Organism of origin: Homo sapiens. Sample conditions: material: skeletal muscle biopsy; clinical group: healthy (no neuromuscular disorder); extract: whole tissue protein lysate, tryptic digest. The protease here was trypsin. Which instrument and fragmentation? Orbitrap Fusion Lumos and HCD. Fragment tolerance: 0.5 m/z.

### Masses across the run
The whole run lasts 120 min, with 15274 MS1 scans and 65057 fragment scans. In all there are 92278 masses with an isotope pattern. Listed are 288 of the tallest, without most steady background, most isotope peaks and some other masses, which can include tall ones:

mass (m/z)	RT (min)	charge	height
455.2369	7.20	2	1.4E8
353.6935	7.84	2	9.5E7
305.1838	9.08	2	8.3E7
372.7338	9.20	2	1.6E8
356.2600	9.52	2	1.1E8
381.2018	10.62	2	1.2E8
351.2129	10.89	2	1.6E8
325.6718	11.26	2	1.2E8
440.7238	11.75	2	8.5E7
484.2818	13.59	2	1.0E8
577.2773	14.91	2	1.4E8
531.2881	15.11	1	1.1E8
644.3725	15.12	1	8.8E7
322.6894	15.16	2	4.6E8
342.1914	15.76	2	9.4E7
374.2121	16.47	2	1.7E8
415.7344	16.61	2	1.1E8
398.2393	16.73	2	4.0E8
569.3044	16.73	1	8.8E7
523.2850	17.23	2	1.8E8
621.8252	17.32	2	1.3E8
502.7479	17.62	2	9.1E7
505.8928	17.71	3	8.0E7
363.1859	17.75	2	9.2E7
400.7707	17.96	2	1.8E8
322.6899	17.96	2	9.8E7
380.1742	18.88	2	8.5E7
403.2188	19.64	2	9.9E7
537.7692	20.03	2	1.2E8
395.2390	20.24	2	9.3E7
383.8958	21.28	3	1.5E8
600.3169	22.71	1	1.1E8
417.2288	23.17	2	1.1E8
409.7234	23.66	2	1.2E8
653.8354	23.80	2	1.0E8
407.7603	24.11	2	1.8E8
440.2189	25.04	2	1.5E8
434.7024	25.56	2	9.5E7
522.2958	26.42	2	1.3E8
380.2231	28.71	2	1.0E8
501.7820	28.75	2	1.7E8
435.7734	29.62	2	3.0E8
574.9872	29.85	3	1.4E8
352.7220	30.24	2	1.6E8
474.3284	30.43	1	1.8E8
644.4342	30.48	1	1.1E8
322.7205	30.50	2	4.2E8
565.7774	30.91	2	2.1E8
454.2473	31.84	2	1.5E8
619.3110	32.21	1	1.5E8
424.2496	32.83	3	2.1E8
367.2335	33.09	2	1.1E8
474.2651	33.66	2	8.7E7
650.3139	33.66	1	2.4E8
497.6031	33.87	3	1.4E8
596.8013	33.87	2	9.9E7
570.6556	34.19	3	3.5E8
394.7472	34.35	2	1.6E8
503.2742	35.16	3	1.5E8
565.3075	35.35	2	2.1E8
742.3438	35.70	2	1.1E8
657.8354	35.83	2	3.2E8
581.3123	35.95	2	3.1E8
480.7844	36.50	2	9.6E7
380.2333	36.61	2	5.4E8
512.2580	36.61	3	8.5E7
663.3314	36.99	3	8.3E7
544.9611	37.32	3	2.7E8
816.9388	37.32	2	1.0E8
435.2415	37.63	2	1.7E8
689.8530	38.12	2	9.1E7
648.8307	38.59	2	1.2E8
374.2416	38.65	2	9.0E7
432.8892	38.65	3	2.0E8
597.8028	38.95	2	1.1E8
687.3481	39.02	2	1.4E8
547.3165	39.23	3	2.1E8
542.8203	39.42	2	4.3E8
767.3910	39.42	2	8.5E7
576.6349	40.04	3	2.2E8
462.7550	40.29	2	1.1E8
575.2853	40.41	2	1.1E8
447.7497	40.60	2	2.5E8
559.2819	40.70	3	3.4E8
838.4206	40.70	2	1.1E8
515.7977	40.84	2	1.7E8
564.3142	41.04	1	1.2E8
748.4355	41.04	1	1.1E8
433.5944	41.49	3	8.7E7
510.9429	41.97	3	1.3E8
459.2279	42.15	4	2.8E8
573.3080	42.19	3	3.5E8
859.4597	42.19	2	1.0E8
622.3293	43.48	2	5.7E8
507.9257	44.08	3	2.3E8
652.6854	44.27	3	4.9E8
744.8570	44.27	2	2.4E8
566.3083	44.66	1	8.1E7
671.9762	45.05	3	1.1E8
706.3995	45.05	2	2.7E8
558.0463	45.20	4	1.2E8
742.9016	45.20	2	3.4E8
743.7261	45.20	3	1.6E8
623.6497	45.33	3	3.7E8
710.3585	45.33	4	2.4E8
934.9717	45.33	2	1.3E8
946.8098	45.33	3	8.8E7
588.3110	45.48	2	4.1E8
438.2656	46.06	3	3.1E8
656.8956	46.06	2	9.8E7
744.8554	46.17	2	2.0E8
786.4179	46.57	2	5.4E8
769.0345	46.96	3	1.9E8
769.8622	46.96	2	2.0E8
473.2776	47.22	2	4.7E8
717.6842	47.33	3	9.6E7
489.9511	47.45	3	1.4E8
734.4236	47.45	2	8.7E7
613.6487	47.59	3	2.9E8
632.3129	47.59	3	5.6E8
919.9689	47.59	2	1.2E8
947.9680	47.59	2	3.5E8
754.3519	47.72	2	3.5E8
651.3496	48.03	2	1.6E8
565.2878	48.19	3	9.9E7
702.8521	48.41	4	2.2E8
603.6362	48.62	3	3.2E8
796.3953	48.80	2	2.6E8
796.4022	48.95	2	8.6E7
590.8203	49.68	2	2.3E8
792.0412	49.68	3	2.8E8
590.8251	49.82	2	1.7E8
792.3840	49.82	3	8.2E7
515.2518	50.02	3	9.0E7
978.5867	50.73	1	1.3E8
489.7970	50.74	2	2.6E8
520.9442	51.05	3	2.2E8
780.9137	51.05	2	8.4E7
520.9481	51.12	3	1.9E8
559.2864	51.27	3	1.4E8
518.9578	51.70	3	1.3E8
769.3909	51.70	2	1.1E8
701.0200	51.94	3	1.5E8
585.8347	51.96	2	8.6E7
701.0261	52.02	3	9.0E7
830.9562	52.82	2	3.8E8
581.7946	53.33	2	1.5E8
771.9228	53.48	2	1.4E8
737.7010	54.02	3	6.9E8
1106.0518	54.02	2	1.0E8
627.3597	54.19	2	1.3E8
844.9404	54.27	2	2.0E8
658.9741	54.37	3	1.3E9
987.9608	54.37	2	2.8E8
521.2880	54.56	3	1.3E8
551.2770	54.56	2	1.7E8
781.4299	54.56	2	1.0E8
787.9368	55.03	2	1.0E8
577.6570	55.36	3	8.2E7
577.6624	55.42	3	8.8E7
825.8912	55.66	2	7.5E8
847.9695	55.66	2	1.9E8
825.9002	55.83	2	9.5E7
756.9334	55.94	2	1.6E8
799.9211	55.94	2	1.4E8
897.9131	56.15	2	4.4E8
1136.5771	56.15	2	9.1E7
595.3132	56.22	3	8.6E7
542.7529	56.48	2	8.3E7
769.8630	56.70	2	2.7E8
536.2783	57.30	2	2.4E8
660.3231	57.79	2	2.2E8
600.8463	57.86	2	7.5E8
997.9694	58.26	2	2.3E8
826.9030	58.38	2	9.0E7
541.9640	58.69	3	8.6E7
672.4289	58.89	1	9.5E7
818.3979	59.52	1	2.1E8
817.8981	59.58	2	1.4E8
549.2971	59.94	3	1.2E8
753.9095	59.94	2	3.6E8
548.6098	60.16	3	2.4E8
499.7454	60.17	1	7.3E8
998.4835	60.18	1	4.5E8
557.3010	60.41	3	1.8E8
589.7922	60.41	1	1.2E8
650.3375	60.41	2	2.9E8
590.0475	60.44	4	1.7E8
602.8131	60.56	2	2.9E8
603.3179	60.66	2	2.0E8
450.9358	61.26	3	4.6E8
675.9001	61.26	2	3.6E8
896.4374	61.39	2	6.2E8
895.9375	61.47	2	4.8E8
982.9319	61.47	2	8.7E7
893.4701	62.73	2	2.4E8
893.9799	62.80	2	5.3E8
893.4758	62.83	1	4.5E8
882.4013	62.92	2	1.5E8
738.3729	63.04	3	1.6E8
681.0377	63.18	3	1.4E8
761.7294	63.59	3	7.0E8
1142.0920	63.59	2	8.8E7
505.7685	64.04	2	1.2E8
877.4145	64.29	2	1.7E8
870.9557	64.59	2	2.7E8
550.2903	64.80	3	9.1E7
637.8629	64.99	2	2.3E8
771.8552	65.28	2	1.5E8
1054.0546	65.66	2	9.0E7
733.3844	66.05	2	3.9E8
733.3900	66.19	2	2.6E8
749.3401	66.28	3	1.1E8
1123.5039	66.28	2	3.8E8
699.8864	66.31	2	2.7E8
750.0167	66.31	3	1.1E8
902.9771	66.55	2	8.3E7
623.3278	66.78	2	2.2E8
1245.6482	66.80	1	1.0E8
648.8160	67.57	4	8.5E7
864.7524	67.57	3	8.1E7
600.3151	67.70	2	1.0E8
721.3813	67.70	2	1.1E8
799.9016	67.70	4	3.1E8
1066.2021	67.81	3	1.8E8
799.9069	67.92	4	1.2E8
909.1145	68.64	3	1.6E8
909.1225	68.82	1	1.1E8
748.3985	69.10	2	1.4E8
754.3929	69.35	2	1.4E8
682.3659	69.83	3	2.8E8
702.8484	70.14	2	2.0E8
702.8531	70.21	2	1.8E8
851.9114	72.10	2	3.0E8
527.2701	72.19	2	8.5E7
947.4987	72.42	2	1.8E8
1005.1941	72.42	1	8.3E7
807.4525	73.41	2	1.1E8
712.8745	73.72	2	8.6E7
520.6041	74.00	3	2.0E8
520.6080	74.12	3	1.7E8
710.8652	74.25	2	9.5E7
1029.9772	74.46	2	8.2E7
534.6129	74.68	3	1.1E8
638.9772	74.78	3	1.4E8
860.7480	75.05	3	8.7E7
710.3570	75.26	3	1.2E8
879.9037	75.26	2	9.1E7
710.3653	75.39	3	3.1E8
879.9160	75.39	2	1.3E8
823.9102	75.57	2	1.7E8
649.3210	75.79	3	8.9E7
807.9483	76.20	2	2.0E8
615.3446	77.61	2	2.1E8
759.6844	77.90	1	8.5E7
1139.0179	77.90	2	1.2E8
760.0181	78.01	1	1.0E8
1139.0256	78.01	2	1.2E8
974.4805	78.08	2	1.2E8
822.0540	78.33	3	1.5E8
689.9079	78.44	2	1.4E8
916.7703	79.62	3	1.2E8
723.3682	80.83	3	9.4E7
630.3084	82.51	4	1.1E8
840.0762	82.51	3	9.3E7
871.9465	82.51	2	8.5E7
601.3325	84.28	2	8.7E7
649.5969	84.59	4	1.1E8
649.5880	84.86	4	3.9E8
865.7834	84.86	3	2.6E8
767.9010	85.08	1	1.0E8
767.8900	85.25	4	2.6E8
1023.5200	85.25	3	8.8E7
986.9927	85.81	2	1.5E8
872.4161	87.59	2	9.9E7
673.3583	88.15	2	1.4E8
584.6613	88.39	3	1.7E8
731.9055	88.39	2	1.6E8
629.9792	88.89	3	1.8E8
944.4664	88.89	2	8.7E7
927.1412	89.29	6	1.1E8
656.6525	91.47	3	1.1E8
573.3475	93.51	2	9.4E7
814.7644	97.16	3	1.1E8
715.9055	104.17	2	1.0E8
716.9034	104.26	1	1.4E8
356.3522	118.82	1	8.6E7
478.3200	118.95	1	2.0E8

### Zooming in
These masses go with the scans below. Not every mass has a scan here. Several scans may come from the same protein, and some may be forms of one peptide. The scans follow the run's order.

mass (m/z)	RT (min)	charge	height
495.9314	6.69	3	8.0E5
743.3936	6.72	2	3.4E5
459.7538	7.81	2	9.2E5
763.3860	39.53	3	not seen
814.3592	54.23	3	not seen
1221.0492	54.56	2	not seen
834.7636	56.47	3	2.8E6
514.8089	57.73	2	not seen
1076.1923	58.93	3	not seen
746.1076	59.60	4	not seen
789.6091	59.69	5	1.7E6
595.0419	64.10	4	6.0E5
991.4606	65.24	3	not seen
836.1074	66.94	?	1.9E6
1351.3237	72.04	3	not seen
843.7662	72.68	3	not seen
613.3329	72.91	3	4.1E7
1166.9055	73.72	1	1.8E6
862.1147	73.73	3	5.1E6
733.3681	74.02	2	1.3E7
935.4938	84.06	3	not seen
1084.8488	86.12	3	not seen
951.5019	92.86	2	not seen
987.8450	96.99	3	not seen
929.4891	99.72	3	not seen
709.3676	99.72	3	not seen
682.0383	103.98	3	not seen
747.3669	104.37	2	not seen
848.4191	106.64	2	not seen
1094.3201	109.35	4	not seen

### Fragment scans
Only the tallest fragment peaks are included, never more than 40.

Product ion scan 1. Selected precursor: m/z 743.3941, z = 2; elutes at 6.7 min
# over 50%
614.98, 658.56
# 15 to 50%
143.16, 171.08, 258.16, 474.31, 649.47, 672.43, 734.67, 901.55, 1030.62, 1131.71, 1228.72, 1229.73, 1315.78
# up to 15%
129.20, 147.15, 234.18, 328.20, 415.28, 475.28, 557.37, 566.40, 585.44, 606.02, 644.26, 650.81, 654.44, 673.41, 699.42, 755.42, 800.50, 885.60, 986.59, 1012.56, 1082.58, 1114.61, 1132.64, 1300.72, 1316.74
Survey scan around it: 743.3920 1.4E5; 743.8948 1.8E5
Peptide: AVSPTETKPTPTEK (99%)
Fragment assignments:
m/z 147.15: y1
m/z 474.31: y4
m/z 672.43: y6
m/z 800.50: y7
m/z 901.55: y8
m/z 1030.62: y9
m/z 1131.71: y10
m/z 566.40: y10^2
m/z 1228.72: y11
m/z 614.98: y11^2
m/z 1315.78: y12
m/z 658.56: y12^2
m/z 171.08: b2
m/z 258.16: b3
m/z 585.44: b6
m/z 1012.56: b10
m/z 129.20: y1-18
m/z 654.44: y6-18
m/z 1114.61: y10-17
m/z 649.47: y12-18^2
m/z 143.16: a2
m/z 557.37: a6 or y5-18
m/z 606.02: b12^2 or y11-18^2
m/z 734.67: p-18^2
m/z 673.41: y6+i
m/z 1132.64: y10+i
m/z 1229.73: y11+i
m/z 1316.74: y12+i

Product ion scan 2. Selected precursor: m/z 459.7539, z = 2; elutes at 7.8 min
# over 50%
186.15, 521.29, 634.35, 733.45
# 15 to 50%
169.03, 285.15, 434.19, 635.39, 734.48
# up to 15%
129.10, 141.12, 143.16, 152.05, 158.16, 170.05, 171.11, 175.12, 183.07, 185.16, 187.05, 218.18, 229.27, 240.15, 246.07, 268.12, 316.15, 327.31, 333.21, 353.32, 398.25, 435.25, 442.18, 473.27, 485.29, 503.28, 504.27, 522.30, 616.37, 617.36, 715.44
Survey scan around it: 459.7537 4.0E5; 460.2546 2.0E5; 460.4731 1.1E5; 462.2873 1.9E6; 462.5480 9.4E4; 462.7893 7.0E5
Peptide: GQVLSTSAR (99%)
Fragment assignments:
m/z 175.12: y1
m/z 246.07: y2
m/z 333.21: y3
m/z 434.19: y4
m/z 521.29: y5
m/z 634.35: y6
m/z 733.45: y7
m/z 186.15: b2
m/z 285.15: b3
m/z 398.25: b4
m/z 485.29: b5
m/z 316.15: y3-17
m/z 503.28: y5-18
m/z 504.27: y5-17
m/z 616.37: y6-18
m/z 715.44: y7-18
m/z 169.03: b2-17
m/z 268.12: b3-17
m/z 435.25: y4+i
m/z 522.30: y5+i
m/z 635.39: y6+i
m/z 734.48: y7+i

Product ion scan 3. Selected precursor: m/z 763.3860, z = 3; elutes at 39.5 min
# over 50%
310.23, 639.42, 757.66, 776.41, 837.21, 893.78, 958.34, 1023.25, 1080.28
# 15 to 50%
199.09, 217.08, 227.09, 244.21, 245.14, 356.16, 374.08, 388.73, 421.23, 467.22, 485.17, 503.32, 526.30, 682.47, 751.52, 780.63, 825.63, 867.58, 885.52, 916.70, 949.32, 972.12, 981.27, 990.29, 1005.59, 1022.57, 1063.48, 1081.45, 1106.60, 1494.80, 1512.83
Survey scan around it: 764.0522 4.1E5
Peptide: EDEELLRPVTTTQHLSEYK (99%)
Fragment assignments:
m/z 310.23: y2
m/z 526.30: y4
m/z 639.42: y5
m/z 776.41: y6
m/z 388.73: y6^2
m/z 1005.59: y8
m/z 1106.60: y9
m/z 780.63: y13^2
m/z 837.21: y14^2
m/z 893.78: y15^2
m/z 958.34: y16^2
m/z 1022.57: y17^2
m/z 682.47: y17^3
m/z 1080.28: y18^2
m/z 245.14: b2
m/z 374.08: b3
m/z 885.52: b7
m/z 1512.83: b13
m/z 825.63: b14^2
m/z 990.29: b17^2
m/z 421.23: y3-18
m/z 949.32: y16-18^2
m/z 227.09: b2-18
m/z 356.16: b3-18
m/z 485.17: b4-18
m/z 867.58: b7-18
m/z 1494.80: b13-18
m/z 916.70: b16-18^2
m/z 981.27: b17-18^2
m/z 217.08: a2
m/z 503.32: b4 or y8^2
m/z 757.66: p-18^3

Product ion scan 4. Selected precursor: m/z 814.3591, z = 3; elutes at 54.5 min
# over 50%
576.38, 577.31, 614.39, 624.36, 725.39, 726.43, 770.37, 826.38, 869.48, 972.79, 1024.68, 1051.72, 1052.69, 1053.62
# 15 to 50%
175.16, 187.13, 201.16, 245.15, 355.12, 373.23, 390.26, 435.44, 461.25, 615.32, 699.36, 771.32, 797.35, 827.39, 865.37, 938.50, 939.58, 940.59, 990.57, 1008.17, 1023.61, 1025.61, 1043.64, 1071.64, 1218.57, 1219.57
Peptide: GEASDYATLDVTGGDYTTYASQR (90%)
Fragment assignments:
m/z 175.16: y1
m/z 390.26: y3
m/z 461.25: y4
m/z 624.36: y5
m/z 725.39: y6
m/z 826.38: y7
m/z 1218.57: y11
m/z 187.13: b2
m/z 827.39: y7+i
m/z 1219.57: y11+i

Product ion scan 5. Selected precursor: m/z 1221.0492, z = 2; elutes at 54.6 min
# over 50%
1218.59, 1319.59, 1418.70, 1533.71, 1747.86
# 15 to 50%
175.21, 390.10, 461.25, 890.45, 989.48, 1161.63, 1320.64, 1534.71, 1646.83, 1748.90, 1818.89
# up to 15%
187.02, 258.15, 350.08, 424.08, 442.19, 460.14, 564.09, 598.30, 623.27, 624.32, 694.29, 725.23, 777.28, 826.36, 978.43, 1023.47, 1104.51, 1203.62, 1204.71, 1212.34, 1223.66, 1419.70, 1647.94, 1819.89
Same neutral mass as scan 4, in a different charge state and at about the same time. The peaks in common include that scan's b2, y1, y3, y4, y5, y6, y7 and y11.
Peptide: GEASDYATLDVTGGDYTTYASQR (90%)
Fragment assignments:
m/z 175.21: y1
m/z 390.10: y3
m/z 461.25: y4
m/z 624.32: y5
m/z 725.23: y6
m/z 826.36: y7
m/z 989.48: y8
m/z 1104.51: y9
m/z 1161.63: y10
m/z 1218.59: y11
m/z 1319.59: y12
m/z 1418.70: y13
m/z 1533.71: y14
m/z 1646.83: y15
m/z 1747.86: y16
m/z 1818.89: y17
m/z 187.02: b2
m/z 258.15: b3
m/z 460.14: b5
m/z 623.27: b6
m/z 694.29: b7
m/z 1023.47: b10
m/z 1223.66: b12
m/z 442.19: b5-18
m/z 777.28: b8-18
m/z 890.45: b9-18
m/z 1212.34: p-18^2
m/z 1320.64: y12+i
m/z 1419.70: y13+i
m/z 1534.71: y14+i
m/z 1647.94: y15+i
m/z 1748.90: y16+i
m/z 1819.89: y17+i

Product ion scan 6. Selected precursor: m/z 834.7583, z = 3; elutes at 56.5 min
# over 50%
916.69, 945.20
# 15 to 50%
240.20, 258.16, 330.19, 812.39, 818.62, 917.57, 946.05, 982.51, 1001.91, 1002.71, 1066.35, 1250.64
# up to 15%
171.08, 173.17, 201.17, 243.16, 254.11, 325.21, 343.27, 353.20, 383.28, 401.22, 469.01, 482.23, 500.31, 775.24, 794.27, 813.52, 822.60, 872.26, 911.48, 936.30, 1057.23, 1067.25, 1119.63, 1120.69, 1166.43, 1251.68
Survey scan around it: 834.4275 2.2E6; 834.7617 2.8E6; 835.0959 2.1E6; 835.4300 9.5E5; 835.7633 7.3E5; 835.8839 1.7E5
Peptide: VASIEIGPVSGQ[Deamidated]IMHAVGEEGGHVK (80%); else VASIEIGPVSGQIMHAVGEEGGHVK selected as M+1 (10%); else something else (10%)
Fragment assignments (top candidate):
m/z 383.28: y3
m/z 812.39: y8
m/z 911.48: y9
m/z 982.51: y10
m/z 1119.63: y11
m/z 1250.64: y12
m/z 775.24: y15^2
m/z 916.69: y18^2
m/z 945.20: y19^2
m/z 1001.91: y20^2
m/z 1066.35: y21^2
m/z 1166.43: y23^2
m/z 171.08: b2
m/z 258.16: b3
m/z 500.31: b5
m/z 794.27: y8-18
m/z 240.20: b3-18
m/z 353.20: b4-18
m/z 482.23: b5-18
m/z 343.27: a4
m/z 813.52: y8+i
m/z 1120.69: y11+i
m/z 1251.68: y12+i

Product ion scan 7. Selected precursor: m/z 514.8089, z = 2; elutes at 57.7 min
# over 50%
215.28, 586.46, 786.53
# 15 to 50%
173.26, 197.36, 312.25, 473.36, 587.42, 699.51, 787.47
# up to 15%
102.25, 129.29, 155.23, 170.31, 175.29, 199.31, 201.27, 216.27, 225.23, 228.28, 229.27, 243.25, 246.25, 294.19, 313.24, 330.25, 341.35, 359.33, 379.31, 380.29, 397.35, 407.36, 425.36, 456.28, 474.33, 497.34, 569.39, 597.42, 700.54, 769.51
Peptide: EISILNIAR (99%)
Fragment assignments:
m/z 175.29: y1
m/z 246.25: y2
m/z 359.33: y3
m/z 473.36: y4
m/z 586.46: y5
m/z 699.51: y6
m/z 786.53: y7
m/z 243.25: b2
m/z 330.25: b3
m/z 228.28: y2-18
m/z 341.35: y3-18
m/z 456.28: y4-17
m/z 569.39: y5-17
m/z 769.51: y7-17
m/z 225.23: b2-18
m/z 312.25: b3-18
m/z 425.36: b4-18
m/z 102.25: a1
m/z 215.28: a2
m/z 474.33: y4+i
m/z 587.42: y5+i
m/z 700.54: y6+i
m/z 787.47: y7+i

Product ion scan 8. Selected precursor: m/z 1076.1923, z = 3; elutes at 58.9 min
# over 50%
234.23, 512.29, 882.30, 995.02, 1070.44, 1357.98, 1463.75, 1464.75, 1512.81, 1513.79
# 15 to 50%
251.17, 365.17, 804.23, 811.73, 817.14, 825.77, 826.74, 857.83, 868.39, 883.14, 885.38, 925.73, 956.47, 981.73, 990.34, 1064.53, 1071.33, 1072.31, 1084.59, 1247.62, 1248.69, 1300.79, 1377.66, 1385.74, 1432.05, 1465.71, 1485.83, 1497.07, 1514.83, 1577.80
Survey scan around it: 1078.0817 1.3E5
Peptide: EDEELLRPVTTTQHLSEYKSELDFMSK selected as M+1 (40%); else EDEELLRPVTTTQ[Deamidated]HLSEYKSELDFMSK (25%); else something else (35%)
Fragment assignments (top candidate):
m/z 234.23: y2
m/z 365.17: y3
m/z 512.29: y4
m/z 956.47: y8
m/z 1084.59: y9
m/z 1247.62: y10
m/z 1463.75: y12
m/z 857.83: y14^2
m/z 885.38: b7
m/z 1512.81: b13
m/z 825.77: b14^2
m/z 882.30: b15^2
m/z 925.73: b16^2
m/z 990.34: b17^2
m/z 1357.98: b23^2
m/z 1497.07: b25^2
m/z 868.39: b7-17
m/z 817.14: b14-17^2

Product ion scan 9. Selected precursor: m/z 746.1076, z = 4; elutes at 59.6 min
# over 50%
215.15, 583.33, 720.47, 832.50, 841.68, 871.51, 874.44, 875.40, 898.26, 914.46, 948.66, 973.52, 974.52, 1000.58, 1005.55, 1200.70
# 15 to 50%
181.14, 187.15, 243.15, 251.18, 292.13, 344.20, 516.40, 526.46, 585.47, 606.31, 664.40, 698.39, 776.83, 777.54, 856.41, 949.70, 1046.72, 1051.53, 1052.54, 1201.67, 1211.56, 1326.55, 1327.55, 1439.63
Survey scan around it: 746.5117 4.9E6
Peptide: IHYTNTSGVLTLEILDC[Carbamidomethyl]HTDDSGTYR (99%)
Fragment assignments:
m/z 583.33: y5
m/z 698.39: y6
m/z 914.46: y8
m/z 1051.53: y9
m/z 526.46: y9^2
m/z 1211.56: y10
m/z 606.31: y10^2
m/z 1326.55: y11
m/z 1439.63: y12
m/z 720.47: y12^2
m/z 776.83: y13^2
m/z 841.68: y14^2
m/z 898.26: y15^2
m/z 948.66: y16^2
m/z 251.18: b2
m/z 874.44: b8
m/z 973.52: b9
m/z 856.41: b8-18
m/z 585.47: b11-18^2
m/z 875.40: b8+i
m/z 974.52: b9+i
m/z 1052.54: y9+i
m/z 1327.55: y11+i

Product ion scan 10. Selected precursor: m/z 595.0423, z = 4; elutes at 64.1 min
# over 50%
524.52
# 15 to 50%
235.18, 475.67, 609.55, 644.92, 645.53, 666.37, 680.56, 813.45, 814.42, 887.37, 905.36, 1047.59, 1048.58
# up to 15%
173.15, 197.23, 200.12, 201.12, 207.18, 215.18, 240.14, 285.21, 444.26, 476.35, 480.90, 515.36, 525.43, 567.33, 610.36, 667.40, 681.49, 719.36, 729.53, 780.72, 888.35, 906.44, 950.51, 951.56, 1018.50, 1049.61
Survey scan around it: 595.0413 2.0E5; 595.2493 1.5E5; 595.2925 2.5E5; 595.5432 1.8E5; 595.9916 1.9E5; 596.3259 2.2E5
Peptide: none found

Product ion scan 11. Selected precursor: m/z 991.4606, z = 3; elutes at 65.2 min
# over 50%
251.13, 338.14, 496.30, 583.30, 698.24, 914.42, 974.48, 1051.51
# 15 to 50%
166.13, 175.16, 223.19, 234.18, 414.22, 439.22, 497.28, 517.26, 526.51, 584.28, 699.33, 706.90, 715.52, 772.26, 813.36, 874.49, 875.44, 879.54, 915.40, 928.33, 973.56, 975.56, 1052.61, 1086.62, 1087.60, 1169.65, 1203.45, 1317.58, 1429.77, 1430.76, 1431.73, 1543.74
Compared with scan 9, this peptide measures about 9.04 Da lighter. The peaks in common include that scan's b2, b8, b9, y5, y6, y8, y9 and y9^2. Moved by the same mass: scan 9's y11 to 1317.58.
Peptide: IHYTNTSGVLTLEILDC[Trioxidation]HTDDSGTYR (85%); else something else (15%)
Fragment assignments:
m/z 175.16: y1
m/z 338.14: y2
m/z 439.22: y3
m/z 496.30: y4
m/z 583.30: y5
m/z 698.24: y6
m/z 813.36: y7
m/z 914.42: y8
m/z 1051.51: y9
m/z 526.51: y9^2
m/z 1317.58: y11
m/z 1543.74: y13
m/z 251.13: b2
m/z 414.22: b3
m/z 874.49: b8
m/z 973.56: b9
m/z 1086.62: b10
m/z 1429.77: b13
m/z 715.52: b13^2
m/z 879.54: b24^3
m/z 1169.65: b11-18
m/z 223.19: a2
m/z 772.26: y13^2 or b14^2
m/z 584.28: y5+i
m/z 699.33: y6+i
m/z 915.40: y8+i
m/z 1052.61: y9+i

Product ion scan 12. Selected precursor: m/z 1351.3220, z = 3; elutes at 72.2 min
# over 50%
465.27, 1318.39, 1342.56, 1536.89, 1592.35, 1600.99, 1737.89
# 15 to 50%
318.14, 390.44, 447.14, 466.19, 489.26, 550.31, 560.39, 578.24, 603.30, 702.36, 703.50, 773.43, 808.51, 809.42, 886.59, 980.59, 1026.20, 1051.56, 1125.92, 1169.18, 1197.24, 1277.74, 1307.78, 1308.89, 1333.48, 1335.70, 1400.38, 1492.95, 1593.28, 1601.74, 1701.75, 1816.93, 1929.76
Peptide: STFEISSVQ[Deamidated]ASDEGNYSVVVENSEGKQEAEFTLTIQK (60%); else STFEISSVQASDEGNYSVVVENSEGKQEAEFTLTIQK selected as M+1 (10%); else something else (30%)
Fragment assignments (top candidate):
m/z 489.26: y4
m/z 703.50: y6
m/z 1307.78: y11
m/z 1492.95: y13
m/z 1026.20: y18^2
m/z 1335.70: y24^2
m/z 1400.38: y25^2
m/z 1536.89: y28^2
m/z 1737.89: y32^2
m/z 465.27: b4
m/z 578.24: b5
m/z 980.59: b9
m/z 1051.56: b10
m/z 318.14: b3-18
m/z 560.39: b5-18
m/z 550.31: a5
m/z 1601.74: b30^2 or y29^2
m/z 466.19: b4+i
m/z 1308.89: y11+i

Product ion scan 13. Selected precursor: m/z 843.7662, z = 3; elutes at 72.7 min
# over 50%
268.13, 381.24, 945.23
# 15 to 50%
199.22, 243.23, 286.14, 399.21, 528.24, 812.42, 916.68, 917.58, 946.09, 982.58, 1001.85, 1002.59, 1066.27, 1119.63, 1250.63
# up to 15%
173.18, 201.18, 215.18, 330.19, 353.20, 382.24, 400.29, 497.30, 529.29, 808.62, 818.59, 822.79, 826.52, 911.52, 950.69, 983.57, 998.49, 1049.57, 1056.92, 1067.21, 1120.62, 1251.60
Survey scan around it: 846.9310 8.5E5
Peptide: [Formyl]-VASIEIGPVSGQIMHAVGEEGGHVK (85%); else something else (15%)
Fragment assignments:
m/z 497.30: y5
m/z 812.42: y8
m/z 911.52: y9
m/z 982.58: y10
m/z 1119.63: y11
m/z 1250.63: y12
m/z 818.59: y16^2
m/z 916.68: y18^2
m/z 945.23: y19^2
m/z 1001.85: y20^2
m/z 1066.27: y21^2
m/z 199.22: b2
m/z 286.14: b3
m/z 399.21: b4
m/z 528.24: b5
m/z 268.13: b3-18
m/z 381.24: b4-18
m/z 382.24: b4-18+i
m/z 400.29: b4+i
m/z 529.29: b5+i
m/z 983.57: y10+i
m/z 1120.62: y11+i
m/z 1251.60: y12+i

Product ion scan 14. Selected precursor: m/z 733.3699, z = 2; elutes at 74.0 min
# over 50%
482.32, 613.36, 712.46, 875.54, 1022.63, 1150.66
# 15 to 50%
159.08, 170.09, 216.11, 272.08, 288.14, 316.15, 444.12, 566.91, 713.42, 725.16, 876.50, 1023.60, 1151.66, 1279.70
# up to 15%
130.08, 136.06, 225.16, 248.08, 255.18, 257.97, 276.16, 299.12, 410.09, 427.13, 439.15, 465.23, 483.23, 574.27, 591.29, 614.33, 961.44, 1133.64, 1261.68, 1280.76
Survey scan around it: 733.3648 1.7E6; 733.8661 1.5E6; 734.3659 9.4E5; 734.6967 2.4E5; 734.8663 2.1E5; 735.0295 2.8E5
Peptide: WEQFYVMPLPR (99%)
Fragment assignments:
m/z 272.08: y2
m/z 482.32: y4
m/z 613.36: y5
m/z 712.46: y6
m/z 875.54: y7
m/z 1022.63: y8
m/z 1150.66: y9
m/z 1279.70: y10
m/z 316.15: b2
m/z 444.12: b3
m/z 591.29: b4
m/z 255.18: y2-17
m/z 465.23: y4-17
m/z 1133.64: y9-17
m/z 1261.68: y10-18
m/z 299.12: b2-17
m/z 427.13: b3-17
m/z 574.27: b4-17
m/z 288.14: a2
m/z 725.16: p-17^2
m/z 136.06: imm. Y
m/z 483.23: y4+i
m/z 614.33: y5+i
m/z 713.42: y6+i
m/z 876.50: y7+i
m/z 1023.60: y8+i
m/z 1151.66: y9+i
m/z 1280.76: y10+i

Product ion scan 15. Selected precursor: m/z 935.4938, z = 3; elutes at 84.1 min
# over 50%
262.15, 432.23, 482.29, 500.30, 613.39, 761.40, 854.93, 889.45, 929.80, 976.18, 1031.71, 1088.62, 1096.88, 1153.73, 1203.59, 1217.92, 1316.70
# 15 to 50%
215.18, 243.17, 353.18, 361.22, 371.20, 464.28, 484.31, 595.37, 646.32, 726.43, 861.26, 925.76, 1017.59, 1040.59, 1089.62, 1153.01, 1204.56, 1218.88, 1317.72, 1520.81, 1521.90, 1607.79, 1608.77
Peptide: ELKELLQTELSGFLDAQKDVDAVDK (99%)
Fragment assignments:
m/z 262.15: y2
m/z 361.22: y3
m/z 432.23: y4
m/z 646.32: y6
m/z 761.40: y7
m/z 889.45: y8
m/z 1017.59: y9
m/z 1088.62: y10
m/z 1203.59: y11
m/z 1316.70: y12
m/z 1520.81: y14
m/z 1607.79: y15
m/z 861.26: y16^2
m/z 925.76: y17^2
m/z 976.18: y18^2
m/z 1096.88: y20^2
m/z 1153.01: y21^2
m/z 1217.92: y22^2
m/z 854.93: y23^3
m/z 243.17: b2
m/z 371.20: b3
m/z 500.30: b4
m/z 613.39: b5
m/z 726.43: b6
m/z 482.29: b4-18
m/z 595.37: b5-18
m/z 215.18: a2
m/z 929.80: p-18^3
m/z 1089.62: y10+i
m/z 1204.56: y11+i
m/z 1317.72: y12+i
m/z 1521.90: y14+i
m/z 1608.77: y15+i

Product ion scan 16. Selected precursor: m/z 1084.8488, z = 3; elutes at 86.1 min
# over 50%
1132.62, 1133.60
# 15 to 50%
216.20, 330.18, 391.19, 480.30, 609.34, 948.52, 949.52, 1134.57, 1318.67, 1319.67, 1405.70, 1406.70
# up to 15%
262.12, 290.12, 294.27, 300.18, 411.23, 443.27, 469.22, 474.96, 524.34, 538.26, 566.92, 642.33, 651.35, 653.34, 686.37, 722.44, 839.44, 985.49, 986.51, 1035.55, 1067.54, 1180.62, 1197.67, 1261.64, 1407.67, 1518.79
Peptide: SQNINEGQNVLFTC[Carbamidomethyl]EISGEPSPEIEWFK (99%)
Fragment assignments:
m/z 294.27: y2
m/z 480.30: y3
m/z 609.34: y4
m/z 722.44: y5
m/z 948.52: y7
m/z 474.96: y7^2
m/z 1035.55: y8
m/z 1132.62: y9
m/z 566.92: y9^2
m/z 1261.64: y10
m/z 1318.67: y11
m/z 1405.70: y12
m/z 1518.79: y13
m/z 216.20: b2
m/z 330.18: b3
m/z 443.27: b4
m/z 686.37: b6
m/z 985.49: b9
m/z 1197.67: b11
m/z 1067.54: b10-17
m/z 1180.62: b11-17
m/z 949.52: y7+i
m/z 1133.60: y9+i
m/z 1319.67: y11+i
m/z 1406.70: y12+i

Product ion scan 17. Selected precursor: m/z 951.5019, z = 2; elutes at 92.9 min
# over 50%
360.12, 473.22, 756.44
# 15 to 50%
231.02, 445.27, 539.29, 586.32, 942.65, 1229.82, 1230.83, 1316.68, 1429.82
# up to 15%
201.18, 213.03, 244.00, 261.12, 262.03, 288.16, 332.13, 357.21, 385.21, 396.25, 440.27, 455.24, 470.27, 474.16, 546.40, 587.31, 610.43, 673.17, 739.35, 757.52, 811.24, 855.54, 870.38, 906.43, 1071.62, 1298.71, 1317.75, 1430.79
Peptide: [Formyl]-MAEILSGTESVPLTQVAK (85%); else something else (15%)
Fragment assignments:
m/z 445.27: y4
m/z 546.40: y5
m/z 756.44: y7
m/z 855.54: y8
m/z 1071.62: y10
m/z 1229.82: y12
m/z 1316.68: y13
m/z 1429.82: y14
m/z 231.02: b2
m/z 360.12: b3
m/z 473.22: b4
m/z 586.32: b5
m/z 201.18: y2-17
m/z 739.35: y7-17
m/z 1298.71: y13-18
m/z 213.03: b2-18
m/z 455.24: b4-18
m/z 332.13: a3
m/z 474.16: b4+i
m/z 587.31: b5+i
m/z 757.52: y7+i
m/z 1230.83: y12+i
m/z 1317.75: y13+i
m/z 1430.79: y14+i

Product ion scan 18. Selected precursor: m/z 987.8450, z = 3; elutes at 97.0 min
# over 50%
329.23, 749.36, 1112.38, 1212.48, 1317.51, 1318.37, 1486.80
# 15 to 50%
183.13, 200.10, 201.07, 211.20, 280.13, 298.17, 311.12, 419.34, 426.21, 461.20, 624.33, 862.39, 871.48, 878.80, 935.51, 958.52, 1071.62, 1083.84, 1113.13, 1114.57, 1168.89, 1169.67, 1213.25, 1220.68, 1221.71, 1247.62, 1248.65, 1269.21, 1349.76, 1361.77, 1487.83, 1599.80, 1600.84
Peptide: [Formyl]-DGQPLSLGPNIEIIHEGLDYYALHIR (70%); else something else (30%)
Fragment assignments:
m/z 935.51: y7
m/z 1220.68: y10
m/z 1349.76: y11
m/z 1486.80: y12
m/z 1599.80: y13
m/z 1083.84: y18^2
m/z 1112.38: y19^2
m/z 1168.89: y20^2
m/z 1317.51: y23^2
m/z 878.80: y23^3
m/z 329.23: b3
m/z 426.21: b4
m/z 871.48: b16^2
m/z 183.13: b2-18
m/z 311.12: b3-18
m/z 862.39: b16-18^2
m/z 1212.48: y21^2 or b22^2
m/z 1221.71: y10+i
m/z 1487.83: y12+i

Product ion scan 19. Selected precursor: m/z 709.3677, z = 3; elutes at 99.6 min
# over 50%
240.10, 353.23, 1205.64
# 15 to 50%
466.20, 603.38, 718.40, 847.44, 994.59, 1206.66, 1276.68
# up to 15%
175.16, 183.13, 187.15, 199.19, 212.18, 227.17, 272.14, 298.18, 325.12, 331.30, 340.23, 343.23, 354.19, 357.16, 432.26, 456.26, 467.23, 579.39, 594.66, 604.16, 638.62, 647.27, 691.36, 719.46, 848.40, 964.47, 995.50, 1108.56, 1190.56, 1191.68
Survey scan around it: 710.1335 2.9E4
Peptide: [Formyl]-PGGLLLGDVAPNFEANTTVGR (90%)
Fragment assignments:
m/z 175.16: y1
m/z 331.30: y3
m/z 432.26: y4
m/z 647.27: y6
m/z 718.40: y7
m/z 847.44: y8
m/z 994.59: y9
m/z 1108.56: y10
m/z 1205.64: y11
m/z 603.38: y11^2
m/z 1276.68: y12
m/z 638.62: y12^2
m/z 183.13: b2
m/z 240.10: b3
m/z 353.23: b4
m/z 466.20: b5
m/z 579.39: b6
m/z 212.18: a3
m/z 325.12: a4
m/z 354.19: b4+i
m/z 467.23: b5+i
m/z 719.46: y7+i
m/z 848.40: y8+i
m/z 995.50: y9+i
m/z 1206.66: y11+i

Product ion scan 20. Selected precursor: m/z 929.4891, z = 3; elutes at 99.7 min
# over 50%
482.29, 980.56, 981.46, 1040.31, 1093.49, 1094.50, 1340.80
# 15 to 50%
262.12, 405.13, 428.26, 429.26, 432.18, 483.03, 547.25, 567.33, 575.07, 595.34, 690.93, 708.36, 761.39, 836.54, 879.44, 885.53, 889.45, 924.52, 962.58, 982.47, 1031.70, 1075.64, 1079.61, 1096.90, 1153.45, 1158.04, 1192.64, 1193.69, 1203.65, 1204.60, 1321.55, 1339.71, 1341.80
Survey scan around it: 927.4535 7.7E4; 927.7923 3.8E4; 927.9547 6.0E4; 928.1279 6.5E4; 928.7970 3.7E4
Peptide: ELKE[Dehydrated]LLQTELSGFLDAQKDVDAVDK (20%); else E[Dehydrated]LKELLQTELSGFLDAQKDVDAVDK (15%); else something else (65%)
Fragment assignments (top candidate):
m/z 262.12: y2
m/z 432.18: y4
m/z 547.25: y5
m/z 761.39: y7
m/z 889.45: y8
m/z 1203.65: y11
m/z 1040.31: y19^2
m/z 1096.90: y20^2
m/z 1153.45: y21^2
m/z 482.29: b4
m/z 595.34: b5
m/z 708.36: b6
m/z 836.54: b7
m/z 885.53: b16^2
m/z 1204.60: y11+i

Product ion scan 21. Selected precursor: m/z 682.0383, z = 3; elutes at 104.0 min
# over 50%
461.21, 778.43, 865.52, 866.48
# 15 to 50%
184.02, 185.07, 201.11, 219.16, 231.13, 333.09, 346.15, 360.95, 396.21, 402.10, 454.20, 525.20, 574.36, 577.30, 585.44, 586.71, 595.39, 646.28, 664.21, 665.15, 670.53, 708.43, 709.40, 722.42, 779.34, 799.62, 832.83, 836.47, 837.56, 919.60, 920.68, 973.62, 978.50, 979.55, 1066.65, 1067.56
Peptide: ELKE[Dehydrated]LLQTELSGFLDAQK (50%); else E[Dehydrated]LKELLQTELSGFLDAQK (35%); else something else (15%)
Fragment assignments (top candidate):
m/z 346.15: y3
m/z 461.21: y4
m/z 231.13: y4^2
m/z 574.36: y5
m/z 778.43: y7
m/z 865.52: y8
m/z 978.50: y9
m/z 595.39: b5
m/z 708.43: b6
m/z 836.47: b7
m/z 1066.65: b9
m/z 577.30: b5-18
m/z 919.60: b8-18
m/z 779.34: y7+i
m/z 866.48: y8+i
m/z 920.68: b8-18+i

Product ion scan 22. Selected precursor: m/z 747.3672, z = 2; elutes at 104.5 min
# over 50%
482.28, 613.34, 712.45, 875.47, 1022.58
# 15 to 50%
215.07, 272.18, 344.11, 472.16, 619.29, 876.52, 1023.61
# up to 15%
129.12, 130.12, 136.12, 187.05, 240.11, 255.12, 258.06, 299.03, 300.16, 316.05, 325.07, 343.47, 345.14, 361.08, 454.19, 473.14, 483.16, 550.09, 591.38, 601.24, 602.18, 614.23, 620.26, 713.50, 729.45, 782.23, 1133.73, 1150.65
Against scan 14, the neutral mass is about 27.99 Da heavier. Recurring here: scan 14's y2, y4, y5, y6, y7, y8 and y9. Moved by the same mass: scan 14's b2 to 344.11, b3 to 472.16, b4 to 619.29.
Peptide: [Formyl]-WEQFYVMPLPR (90%)
Fragment assignments:
m/z 272.18: y2
m/z 482.28: y4
m/z 613.34: y5
m/z 712.45: y6
m/z 875.47: y7
m/z 1022.58: y8
m/z 1150.65: y9
m/z 215.07: b1
m/z 344.11: b2
m/z 472.16: b3
m/z 619.29: b4
m/z 782.23: b5
m/z 255.12: y2-17
m/z 454.19: b3-18
m/z 601.24: b4-18
m/z 187.05: a1
m/z 316.05: a2
m/z 591.38: a4
m/z 136.12: imm. Y
m/z 473.14: b3+i
m/z 483.16: y4+i
m/z 614.23: y5+i
m/z 620.26: b4+i
m/z 713.50: y6+i
m/z 876.52: y7+i
m/z 1023.61: y8+i

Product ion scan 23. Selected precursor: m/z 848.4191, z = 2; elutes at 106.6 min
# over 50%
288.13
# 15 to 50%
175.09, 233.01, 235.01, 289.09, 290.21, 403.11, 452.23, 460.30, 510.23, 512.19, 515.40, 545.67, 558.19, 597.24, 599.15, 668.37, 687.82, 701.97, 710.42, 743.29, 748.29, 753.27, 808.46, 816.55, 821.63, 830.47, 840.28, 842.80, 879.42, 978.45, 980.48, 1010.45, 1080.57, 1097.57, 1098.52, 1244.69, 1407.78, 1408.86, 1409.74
Peptide: [Formyl]-FLYFSNWLHGDLR (85%); else something else (15%)
Fragment assignments:
m/z 175.09: y1
m/z 288.13: y2
m/z 403.11: y3
m/z 460.30: y4
m/z 597.24: y5
m/z 710.42: y6
m/z 1010.45: y8
m/z 1097.57: y9
m/z 1244.69: y10
m/z 1407.78: y11
m/z 452.23: b3
m/z 599.15: b4
m/z 879.42: y7-17
m/z 1080.57: y9-17
m/z 668.37: b5-18
m/z 840.28: p-17^2

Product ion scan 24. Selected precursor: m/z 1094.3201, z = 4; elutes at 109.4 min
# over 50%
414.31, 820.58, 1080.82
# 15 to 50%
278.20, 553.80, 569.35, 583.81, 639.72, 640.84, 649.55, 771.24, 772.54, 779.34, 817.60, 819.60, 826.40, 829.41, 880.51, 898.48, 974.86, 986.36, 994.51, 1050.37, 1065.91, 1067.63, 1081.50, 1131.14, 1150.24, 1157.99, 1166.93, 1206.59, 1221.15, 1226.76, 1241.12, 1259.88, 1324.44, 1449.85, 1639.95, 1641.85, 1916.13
Peptide: SAIRDNN[Deamidated]PVVVLENELMYGVPFEFPPEAQSKDFLIPIGK (35%); else SAIRDN[Deamidated]NPVVVLENELMYGVPFEFPPEAQSKDFLIPIGK (30%); else SAIR[Deamidated]DNNPVVVLENELMYGVPFEFPPEAQSKDFLIPIGK (5%); else SAIRDNNPVVVLENELMYGVPFEFPPEAQSKDFLIPIGK selected as M+1 (5%); else something else (25%)
Fragment assignments (top candidate):
m/z 414.31: y4
m/z 1639.95: y15
m/z 820.58: y15^2
m/z 1916.13: y17
m/z 1080.82: y19^2
m/z 772.54: b7
m/z 1067.63: b10
m/z 1166.93: b11
m/z 583.81: b11^2
m/z 826.40: b15^2
m/z 1221.15: b22-18^2
m/z 640.84: b12^2 or y6

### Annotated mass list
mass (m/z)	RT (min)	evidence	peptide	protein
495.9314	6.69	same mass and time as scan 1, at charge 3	AVSPTETKPTPTEK	TTN
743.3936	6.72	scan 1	AVSPTETKPTPTEK	TTN
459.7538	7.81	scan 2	GQVLSTSAR	TTN
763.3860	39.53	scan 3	EDEELLRPVTTTQHLSEYK	TTN
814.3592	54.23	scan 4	GEASDYATLDVTGGDYTTYASQR	TTN
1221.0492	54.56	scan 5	GEASDYATLDVTGGDYTTYASQR	TTN
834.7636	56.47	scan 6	VASIEIGPVSGQ[Deamidated]IMHAVGEEGGHVK (uncertain)	TTN
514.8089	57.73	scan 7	EISILNIAR	TTN
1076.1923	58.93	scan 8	EDEELLRPVTTTQHLSEYKSELDFMSK selected as M+1 (only a guess)	TTN, if the peptide is right
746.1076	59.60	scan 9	IHYTNTSGVLTLEILDC[Carbamidomethyl]HTDDSGTYR	TTN
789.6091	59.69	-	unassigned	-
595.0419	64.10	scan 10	unassigned	-
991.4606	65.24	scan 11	IHYTNTSGVLTLEILDC[Trioxidation]HTDDSGTYR	TTN
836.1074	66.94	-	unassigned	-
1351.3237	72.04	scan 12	STFEISSVQ[Deamidated]ASDEGNYSVVVENSEGKQEAEFTLTIQK (uncertain)	TTN, if the peptide is right
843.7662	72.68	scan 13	[Formyl]-VASIEIGPVSGQIMHAVGEEGGHVK	TTN
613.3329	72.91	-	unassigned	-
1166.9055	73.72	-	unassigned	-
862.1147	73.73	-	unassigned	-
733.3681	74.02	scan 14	WEQFYVMPLPR	TTN
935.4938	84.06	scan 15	ELKELLQTELSGFLDAQKDVDAVDK	S100A1
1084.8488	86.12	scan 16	SQNINEGQNVLFTC[Carbamidomethyl]EISGEPSPEIEWFK	TTN
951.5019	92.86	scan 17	[Formyl]-MAEILSGTESVPLTQVAK	TTN
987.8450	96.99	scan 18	[Formyl]-DGQPLSLGPNIEIIHEGLDYYALHIR (uncertain)	TTN, if the peptide is right
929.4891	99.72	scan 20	ELKE[Dehydrated]LLQTELSGFLDAQKDVDAVDK (only a guess)	S100A1, if the peptide is right
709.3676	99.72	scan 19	[Formyl]-PGGLLLGDVAPNFEANTTVGR	PRDX6
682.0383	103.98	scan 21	ELKE[Dehydrated]LLQTELSGFLDAQK (site uncertain)	S100A1
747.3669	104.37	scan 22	[Formyl]-WEQFYVMPLPR	TTN
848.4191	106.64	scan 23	[Formyl]-FLYFSNWLHGDLR	SELENBP1
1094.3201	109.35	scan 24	SAIRDNN[Deamidated]PVVVLENELMYGVPFEFPPEAQSKDFLIPIGK (only a guess)	PDHB, if the peptide is right

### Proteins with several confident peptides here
- Scans 1, 2, 3, 4, 5, 6, 7, 9, 11, 13, 14, 16, 17 and 22: 10 peptides of Titin (TTN, Q8WZ42). These scans cover residues 32222-32230, 32489-32513, 32842-32859, 32959-32969, 33128-33146, 33347-33372, 33380-33402, 33525-33533, 33622-33635 and 34069-34096 of its 34350 residues. Scans 8, 12 and 18 may belong here too.
- Scans 15 and 21: 2 peptides of Protein S100-A1 (S100A1, P23297). These scans cover residues 33-57 of its 94 residues. Scan 20 may belong here too.